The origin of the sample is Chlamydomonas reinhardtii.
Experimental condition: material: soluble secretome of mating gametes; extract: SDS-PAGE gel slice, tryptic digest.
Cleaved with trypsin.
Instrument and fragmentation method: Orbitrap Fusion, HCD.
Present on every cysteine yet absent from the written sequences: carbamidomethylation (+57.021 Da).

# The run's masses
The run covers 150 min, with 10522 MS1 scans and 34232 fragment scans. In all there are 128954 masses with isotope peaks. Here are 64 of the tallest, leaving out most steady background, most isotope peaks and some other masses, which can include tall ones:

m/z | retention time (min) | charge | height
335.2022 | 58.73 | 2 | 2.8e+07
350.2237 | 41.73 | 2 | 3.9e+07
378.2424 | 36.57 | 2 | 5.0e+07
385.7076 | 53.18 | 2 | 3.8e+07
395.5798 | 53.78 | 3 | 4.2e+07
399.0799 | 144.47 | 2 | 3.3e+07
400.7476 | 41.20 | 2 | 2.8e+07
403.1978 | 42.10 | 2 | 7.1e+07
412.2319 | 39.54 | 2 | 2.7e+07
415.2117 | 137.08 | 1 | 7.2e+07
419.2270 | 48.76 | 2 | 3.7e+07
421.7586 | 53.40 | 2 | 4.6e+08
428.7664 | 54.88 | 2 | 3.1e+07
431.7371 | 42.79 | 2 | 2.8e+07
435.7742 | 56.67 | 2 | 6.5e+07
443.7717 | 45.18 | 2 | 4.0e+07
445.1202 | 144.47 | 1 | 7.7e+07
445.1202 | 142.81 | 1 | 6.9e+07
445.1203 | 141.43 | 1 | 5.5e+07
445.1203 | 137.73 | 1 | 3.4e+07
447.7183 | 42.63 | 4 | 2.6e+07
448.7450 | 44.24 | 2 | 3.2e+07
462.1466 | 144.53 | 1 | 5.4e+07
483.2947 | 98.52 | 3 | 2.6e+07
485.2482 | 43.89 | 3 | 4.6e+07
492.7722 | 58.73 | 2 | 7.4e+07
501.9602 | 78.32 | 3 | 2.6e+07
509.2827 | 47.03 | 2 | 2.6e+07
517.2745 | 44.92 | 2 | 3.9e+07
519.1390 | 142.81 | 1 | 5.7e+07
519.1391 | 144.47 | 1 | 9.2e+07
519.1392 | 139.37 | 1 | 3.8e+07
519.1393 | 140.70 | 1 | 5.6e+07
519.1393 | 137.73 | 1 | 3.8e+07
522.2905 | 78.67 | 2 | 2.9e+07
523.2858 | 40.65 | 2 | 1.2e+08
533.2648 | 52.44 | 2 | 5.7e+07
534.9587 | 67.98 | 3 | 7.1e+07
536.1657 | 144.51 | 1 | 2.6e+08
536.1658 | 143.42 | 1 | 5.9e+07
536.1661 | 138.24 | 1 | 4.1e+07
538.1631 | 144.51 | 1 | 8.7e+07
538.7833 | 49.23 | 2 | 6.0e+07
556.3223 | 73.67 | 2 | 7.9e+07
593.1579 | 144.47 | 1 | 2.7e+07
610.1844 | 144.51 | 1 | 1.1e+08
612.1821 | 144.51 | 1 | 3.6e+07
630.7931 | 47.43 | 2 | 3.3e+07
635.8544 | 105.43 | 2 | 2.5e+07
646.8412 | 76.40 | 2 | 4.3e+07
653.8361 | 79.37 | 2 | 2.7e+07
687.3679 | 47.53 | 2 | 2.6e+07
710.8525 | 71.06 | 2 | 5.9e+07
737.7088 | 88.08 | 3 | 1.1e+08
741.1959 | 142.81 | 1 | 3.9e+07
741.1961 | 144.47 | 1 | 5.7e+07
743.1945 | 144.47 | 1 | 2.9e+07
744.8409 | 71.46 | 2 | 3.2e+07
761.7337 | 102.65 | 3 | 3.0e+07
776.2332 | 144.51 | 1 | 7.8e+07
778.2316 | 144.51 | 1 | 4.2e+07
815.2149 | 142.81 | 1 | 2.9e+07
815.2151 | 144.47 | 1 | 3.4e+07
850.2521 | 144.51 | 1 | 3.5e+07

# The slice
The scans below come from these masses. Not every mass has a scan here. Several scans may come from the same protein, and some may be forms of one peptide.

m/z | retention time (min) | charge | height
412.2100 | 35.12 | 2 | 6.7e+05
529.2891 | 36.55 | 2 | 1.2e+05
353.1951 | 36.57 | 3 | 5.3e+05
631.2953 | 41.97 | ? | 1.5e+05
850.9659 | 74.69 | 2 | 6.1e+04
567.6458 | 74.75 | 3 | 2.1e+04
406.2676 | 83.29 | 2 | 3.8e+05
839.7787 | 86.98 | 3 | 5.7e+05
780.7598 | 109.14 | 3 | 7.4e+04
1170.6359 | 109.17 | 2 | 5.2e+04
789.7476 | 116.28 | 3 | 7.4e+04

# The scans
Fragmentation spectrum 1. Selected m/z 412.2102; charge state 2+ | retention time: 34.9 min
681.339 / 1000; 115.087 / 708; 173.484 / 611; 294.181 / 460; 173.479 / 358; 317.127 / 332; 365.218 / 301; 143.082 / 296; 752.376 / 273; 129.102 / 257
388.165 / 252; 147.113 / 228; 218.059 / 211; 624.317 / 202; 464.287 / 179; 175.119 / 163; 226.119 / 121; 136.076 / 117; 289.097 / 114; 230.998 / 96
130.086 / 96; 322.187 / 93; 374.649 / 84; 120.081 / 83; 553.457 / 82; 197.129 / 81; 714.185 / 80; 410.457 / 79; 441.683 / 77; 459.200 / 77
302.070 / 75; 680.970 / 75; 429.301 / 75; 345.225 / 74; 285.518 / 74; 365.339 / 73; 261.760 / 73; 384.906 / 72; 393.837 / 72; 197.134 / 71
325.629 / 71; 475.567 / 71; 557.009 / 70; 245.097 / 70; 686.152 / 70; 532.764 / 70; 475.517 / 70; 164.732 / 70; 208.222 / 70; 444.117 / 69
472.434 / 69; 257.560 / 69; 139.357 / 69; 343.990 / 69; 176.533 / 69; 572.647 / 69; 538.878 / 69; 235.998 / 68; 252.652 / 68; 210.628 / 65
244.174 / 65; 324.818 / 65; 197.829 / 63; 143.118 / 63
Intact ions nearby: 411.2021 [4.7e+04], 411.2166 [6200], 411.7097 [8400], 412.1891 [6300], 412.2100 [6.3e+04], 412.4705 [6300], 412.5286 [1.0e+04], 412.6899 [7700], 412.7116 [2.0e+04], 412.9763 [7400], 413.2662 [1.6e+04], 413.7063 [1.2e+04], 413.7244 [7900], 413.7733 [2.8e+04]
Fragment ions:
147.113,y1 +K
294.181,y2 +F
365.218,y3 +A
464.287,y4 +V
624.317,y5 +C
681.339,y6 +G
752.376,y7 +A
143.082,b2 +AA
459.200,b5 +GCV
129.102,y1-H2O
130.086,y1-NH3
115.087,a2
218.059,int. GC
289.097,int. AGC
317.127,int. GCV
388.165,int. AGCV
120.081,imm. F
Putative peptide: AAGCVAFK
ID confidence: 0.99
Protein: Dihydroorotase, mitochondrial (CHLRE_11g467550v5, A0A2K3D822)

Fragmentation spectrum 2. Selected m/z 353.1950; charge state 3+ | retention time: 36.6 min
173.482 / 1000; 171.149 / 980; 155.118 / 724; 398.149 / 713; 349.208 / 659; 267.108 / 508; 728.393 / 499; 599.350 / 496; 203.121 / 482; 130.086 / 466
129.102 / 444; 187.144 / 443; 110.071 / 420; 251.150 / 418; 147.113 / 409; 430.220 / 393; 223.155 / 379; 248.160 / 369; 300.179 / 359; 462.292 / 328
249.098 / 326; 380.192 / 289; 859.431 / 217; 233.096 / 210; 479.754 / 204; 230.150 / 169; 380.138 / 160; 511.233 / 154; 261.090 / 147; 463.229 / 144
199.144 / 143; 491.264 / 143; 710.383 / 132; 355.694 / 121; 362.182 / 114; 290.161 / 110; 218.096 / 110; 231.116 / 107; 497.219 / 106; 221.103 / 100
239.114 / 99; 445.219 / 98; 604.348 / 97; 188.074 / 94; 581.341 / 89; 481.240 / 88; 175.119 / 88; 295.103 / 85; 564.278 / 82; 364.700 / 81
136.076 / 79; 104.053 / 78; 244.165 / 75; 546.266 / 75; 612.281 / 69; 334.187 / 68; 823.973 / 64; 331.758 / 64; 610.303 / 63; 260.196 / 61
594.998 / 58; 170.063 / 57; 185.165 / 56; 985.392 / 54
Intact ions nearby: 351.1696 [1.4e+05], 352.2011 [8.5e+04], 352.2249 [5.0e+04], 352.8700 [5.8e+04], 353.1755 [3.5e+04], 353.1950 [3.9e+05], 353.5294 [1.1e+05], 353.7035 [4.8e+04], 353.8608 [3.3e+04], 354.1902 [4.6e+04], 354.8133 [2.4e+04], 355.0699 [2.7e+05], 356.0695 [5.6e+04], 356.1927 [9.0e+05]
Fragment ions:
147.113,y1 +K
248.160,y2 +T
349.208,y3 +T
462.292,y4 +I
599.350,y5 +H
300.179,y5(2+)
728.393,y6 +E
364.700,y6(2+)
859.431,y7 +M
430.220,y7(2+)
479.754,y8(2+) +V
199.144,b2 +VV
129.102,y1-H2O
130.086,y1-NH3
230.150,y2-H2O
581.341,y5-H2O
710.383,y6-H2O
355.694,y6-H2O(2+)
171.149,a2
203.121,int. VM-CO
223.155,int. HI-CO
231.116,int. VM
233.096,int. ME-CO
239.114,int. EH-CO
249.098,int. EH-H2O
251.150,int. HI
261.090,int. ME
267.108,int. EH
362.182,int. EHI-H2O
380.138,int. MEH-H2O
380.192,int. EHI
398.149,int. MEH
481.240,int. EHIT
497.219,int. VMEH
511.233,int. MEHI
104.053,imm. M
110.071,imm. H
Putative peptide: VVMEHITTK
ID confidence: 0.99
Protein: Dihydroorotase, mitochondrial (CHLRE_11g467550v5, A0A2K3D822)

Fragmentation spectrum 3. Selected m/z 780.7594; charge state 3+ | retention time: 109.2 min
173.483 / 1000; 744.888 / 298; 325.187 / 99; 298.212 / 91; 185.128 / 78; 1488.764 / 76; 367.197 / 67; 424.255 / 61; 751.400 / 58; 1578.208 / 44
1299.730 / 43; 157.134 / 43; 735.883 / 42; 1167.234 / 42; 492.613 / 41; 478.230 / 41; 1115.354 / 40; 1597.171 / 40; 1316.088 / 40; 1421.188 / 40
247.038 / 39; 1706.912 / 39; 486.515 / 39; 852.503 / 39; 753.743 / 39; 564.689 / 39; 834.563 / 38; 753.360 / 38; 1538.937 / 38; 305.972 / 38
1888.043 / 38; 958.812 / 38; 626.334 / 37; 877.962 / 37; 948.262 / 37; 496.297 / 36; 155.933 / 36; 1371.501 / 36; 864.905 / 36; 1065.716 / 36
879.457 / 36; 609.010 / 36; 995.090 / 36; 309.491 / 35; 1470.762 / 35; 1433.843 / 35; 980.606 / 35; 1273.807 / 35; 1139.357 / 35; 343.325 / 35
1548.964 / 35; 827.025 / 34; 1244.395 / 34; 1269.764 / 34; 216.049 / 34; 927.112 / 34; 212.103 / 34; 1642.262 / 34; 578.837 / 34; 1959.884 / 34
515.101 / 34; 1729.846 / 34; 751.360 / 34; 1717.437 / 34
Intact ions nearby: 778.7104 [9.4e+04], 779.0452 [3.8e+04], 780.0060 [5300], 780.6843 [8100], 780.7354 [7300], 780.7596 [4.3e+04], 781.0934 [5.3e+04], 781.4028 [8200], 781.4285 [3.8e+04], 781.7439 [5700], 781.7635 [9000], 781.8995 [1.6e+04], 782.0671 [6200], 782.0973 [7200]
Fragment ions:
367.197,y3 +YGK
751.400,y7
879.457,y8 +Q
1488.764,y14
744.888,y14(2+)
185.128,b2 +AI
298.212,b3 +I
852.503,b8
478.230,y4-H2O
1470.762,y14-H2O
735.883,y14-H2O(2+)
157.134,a2
325.187,int. PNL
424.255,int. PNLV
Putative peptide: AIIMPNLVPPVNTTQAAIEYGK
ID confidence: 0.90
Protein: Dihydroorotase, mitochondrial (CHLRE_11g467550v5, A0A2K3D822)

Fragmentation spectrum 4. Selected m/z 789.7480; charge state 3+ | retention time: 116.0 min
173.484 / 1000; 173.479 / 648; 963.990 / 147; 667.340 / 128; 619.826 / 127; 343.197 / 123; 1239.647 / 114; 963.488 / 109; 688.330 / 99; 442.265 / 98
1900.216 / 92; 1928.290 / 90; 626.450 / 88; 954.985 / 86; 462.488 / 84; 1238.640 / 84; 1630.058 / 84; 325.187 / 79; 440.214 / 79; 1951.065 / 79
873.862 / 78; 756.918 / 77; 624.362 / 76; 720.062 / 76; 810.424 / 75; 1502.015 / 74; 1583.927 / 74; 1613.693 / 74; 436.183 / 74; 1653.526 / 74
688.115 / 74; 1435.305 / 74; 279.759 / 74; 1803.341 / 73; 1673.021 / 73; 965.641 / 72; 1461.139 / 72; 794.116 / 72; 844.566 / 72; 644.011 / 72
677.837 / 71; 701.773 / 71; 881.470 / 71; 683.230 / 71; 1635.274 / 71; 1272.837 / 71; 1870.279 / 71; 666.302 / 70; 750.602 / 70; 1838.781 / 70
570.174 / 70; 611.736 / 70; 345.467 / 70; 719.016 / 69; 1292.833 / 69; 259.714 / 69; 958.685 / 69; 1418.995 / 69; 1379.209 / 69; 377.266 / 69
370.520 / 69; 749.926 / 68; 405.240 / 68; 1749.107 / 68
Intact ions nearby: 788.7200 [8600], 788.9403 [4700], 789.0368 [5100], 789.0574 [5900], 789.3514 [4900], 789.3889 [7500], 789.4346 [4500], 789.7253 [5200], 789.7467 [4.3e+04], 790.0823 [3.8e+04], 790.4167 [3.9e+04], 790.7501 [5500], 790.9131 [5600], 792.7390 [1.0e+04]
Fragment ions:
667.340,y5
1238.640,y10
619.826,y10(2+)
963.488,y17(2+)
343.197,b4
442.265,b5 +V
881.470,b10
325.187,b4-H2O
963.990,y17(2+)+i
1239.647,y10+i
Putative peptide: ISAAVPAGVDFTPLM[Oxidation]TLYLTDR
ID confidence: 0.60
Alternatives: other (confidence 0.40)
Protein: Dihydroorotase, mitochondrial (CHLRE_11g467550v5, A0A2K3D822), if the peptide is right

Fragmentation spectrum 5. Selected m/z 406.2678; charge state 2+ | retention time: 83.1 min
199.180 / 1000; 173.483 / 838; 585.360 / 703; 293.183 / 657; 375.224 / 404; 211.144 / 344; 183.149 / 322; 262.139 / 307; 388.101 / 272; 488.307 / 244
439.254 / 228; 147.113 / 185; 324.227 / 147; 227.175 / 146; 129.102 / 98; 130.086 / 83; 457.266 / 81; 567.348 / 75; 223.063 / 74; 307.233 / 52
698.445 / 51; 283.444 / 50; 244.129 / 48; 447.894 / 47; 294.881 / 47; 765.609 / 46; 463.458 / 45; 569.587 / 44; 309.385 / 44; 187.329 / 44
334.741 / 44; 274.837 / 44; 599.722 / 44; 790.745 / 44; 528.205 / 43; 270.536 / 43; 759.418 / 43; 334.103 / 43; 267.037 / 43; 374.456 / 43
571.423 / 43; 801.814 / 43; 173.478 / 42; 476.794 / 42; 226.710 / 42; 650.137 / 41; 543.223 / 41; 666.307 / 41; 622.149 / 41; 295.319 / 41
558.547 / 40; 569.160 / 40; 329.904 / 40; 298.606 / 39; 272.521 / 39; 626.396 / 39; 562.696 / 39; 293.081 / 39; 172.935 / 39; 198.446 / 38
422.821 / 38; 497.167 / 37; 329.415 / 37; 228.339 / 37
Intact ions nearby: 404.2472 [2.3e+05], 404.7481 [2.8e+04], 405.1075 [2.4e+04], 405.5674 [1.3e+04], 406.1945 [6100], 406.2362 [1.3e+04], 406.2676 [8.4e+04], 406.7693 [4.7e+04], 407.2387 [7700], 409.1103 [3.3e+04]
Fragment ions:
147.113,y1 +K
262.139,y2 +D
375.224,y3 +L
488.307,y4 +L
585.360,y5 +P
293.183,y5(2+)
698.445,y6 +L
227.175,b2 +LL
324.227,b3 +P
129.102,y1-H2O
130.086,y1-NH3
244.129,y2-H2O
567.348,y5-H2O
199.180,a2
183.149,int. LP-CO
211.144,int. LP
439.254,int. PLLD
Putative peptide: LLPLLDK
ID confidence: 0.99
Protein: Dihydroorotase, mitochondrial (CHLRE_11g467550v5, A0A2K3D822)

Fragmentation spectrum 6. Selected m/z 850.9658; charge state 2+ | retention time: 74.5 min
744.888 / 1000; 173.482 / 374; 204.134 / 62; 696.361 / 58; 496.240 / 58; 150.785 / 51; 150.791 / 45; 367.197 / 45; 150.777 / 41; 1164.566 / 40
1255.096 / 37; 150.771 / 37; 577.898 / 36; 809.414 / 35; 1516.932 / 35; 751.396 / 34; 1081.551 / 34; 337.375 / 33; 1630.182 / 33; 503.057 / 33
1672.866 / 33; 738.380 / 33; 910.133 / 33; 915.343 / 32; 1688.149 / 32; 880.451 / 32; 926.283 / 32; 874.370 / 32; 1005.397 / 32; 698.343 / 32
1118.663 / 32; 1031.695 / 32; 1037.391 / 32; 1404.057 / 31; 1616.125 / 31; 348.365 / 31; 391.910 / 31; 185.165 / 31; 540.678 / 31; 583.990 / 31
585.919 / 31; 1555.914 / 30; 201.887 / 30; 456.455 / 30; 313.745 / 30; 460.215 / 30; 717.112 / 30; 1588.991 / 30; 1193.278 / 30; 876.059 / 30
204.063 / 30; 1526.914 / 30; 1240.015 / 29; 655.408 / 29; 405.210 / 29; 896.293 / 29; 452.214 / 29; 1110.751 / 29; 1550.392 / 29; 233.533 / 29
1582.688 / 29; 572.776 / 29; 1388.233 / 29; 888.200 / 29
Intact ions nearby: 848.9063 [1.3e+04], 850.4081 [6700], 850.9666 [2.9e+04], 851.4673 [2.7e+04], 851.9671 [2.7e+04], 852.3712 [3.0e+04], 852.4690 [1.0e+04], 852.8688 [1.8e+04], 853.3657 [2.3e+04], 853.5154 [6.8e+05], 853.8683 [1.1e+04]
Relative to scan 3, this peptide measures about 639.34 Da lighter. Recurring here: that scan's y3, y7 and y14(2+).
Fragment ions:
204.134,y2 +GK
367.197,y3 +Y
496.240,y4 +E
751.396,y7 +AAI
1081.551,y10 +TTQ
696.361,y13(2+) +PVN
744.888,y14(2+) +P
185.165,a2
Putative peptide: LVPPVNTTQAAIEYGK
ID confidence: 0.90
Protein: Dihydroorotase, mitochondrial (CHLRE_11g467550v5, A0A2K3D822)

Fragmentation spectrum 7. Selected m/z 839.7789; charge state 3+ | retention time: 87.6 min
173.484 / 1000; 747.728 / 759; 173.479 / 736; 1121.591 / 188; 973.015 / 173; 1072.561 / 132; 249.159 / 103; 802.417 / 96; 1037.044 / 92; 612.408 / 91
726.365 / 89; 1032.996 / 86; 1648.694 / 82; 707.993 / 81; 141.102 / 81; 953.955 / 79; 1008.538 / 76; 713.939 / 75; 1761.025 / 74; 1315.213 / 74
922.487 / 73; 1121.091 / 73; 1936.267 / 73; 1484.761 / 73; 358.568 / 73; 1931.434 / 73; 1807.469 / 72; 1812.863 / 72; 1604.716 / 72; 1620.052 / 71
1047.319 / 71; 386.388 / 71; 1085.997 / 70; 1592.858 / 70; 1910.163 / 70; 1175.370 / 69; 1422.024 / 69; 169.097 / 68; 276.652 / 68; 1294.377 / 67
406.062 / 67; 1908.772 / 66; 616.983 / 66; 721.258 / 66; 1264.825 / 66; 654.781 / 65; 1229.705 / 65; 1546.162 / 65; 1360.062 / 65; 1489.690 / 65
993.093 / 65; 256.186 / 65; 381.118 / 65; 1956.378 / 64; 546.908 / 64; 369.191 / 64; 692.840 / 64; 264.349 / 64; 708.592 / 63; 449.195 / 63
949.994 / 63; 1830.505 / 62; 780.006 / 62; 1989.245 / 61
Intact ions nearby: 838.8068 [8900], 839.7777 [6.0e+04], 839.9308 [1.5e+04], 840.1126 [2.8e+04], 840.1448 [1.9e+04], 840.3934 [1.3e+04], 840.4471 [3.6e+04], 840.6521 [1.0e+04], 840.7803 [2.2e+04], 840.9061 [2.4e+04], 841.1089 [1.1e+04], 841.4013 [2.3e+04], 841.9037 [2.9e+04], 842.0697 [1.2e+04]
Fragment ions:
612.408,y6
922.487,y18(2+)
973.015,y19(2+) +T
1008.538,y20(2+) +A
1037.044,y21(2+) +G
1072.561,y22(2+) +A
1121.091,y23(2+) +P
747.728,y23(3+)
249.159,a2
1121.591,y23(2+)+i
Putative peptide: LYPAGATTNSDSGVTDLNKPLAALK
ID confidence: 0.90
Protein: Dihydroorotase, mitochondrial (CHLRE_11g467550v5, A0A2K3D822)

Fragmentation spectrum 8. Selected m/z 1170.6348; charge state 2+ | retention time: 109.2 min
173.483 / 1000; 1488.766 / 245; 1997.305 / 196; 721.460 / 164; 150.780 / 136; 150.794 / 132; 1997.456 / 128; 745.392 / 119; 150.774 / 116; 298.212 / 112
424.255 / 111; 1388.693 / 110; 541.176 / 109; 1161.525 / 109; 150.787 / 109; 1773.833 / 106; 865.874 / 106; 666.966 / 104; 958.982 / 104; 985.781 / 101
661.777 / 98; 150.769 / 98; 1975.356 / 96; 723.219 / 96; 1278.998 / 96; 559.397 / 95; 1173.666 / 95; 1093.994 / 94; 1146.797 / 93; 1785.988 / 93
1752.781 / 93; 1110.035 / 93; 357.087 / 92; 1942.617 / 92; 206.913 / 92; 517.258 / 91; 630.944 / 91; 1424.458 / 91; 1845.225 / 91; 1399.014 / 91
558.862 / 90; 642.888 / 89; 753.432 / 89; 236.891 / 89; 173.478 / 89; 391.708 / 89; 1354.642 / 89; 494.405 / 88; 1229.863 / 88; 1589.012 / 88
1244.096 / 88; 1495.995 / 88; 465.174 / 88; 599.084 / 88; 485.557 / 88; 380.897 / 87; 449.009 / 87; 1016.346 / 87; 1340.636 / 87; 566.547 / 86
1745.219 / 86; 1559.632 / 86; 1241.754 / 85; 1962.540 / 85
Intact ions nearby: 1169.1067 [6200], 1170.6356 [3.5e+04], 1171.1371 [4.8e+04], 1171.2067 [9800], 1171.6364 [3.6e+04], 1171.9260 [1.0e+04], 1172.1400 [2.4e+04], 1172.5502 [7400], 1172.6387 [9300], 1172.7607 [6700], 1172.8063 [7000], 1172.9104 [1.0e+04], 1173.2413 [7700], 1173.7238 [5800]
Fragment ions:
1488.766,y14
298.212,b3 +AII
753.432,b7
Putative peptide: AIIMPNLVPPVNTTQAAIEYGK
ID confidence: 0.60
Alternatives: other (confidence 0.40)
Protein: Dihydroorotase, mitochondrial (CHLRE_11g467550v5, A0A2K3D822), if the peptide is right

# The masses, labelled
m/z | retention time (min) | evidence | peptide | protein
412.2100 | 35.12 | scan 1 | AAGCVAFK | Dihydroorotase, mitochondrial (A0A2K3D822)
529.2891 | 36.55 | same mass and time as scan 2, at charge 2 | VVMEHITTK | Dihydroorotase, mitochondrial (A0A2K3D822)
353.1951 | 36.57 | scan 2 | VVMEHITTK | Dihydroorotase, mitochondrial (A0A2K3D822)
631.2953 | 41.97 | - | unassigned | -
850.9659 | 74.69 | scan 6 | LVPPVNTTQAAIEYGK | Dihydroorotase, mitochondrial (A0A2K3D822)
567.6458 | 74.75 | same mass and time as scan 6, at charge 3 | LVPPVNTTQAAIEYGK | Dihydroorotase, mitochondrial (A0A2K3D822)
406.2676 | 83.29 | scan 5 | LLPLLDK | Dihydroorotase, mitochondrial (A0A2K3D822)
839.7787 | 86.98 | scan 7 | LYPAGATTNSDSGVTDLNKPLAALK | Dihydroorotase, mitochondrial (A0A2K3D822)
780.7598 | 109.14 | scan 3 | AIIMPNLVPPVNTTQAAIEYGK | Dihydroorotase, mitochondrial (A0A2K3D822)
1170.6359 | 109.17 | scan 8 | AIIMPNLVPPVNTTQAAIEYGK (uncertain) | Dihydroorotase, mitochondrial (A0A2K3D822), if the peptide is right
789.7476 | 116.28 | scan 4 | ISAAVPAGVDFTPLM[Oxidation]TLYLTDR (uncertain) | Dihydroorotase, mitochondrial (A0A2K3D822), if the peptide is right

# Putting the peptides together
- Scans 1, 2, 3, 5, 6 and 7: 6 peptides of Dihydroorotase, mitochondrial (CHLRE_11g467550v5, A0A2K3D822). These scans cover residues 83-104, 138-170, 204-210 and 216-224 of its 390 residues. Scans 4 and 8 may belong here too.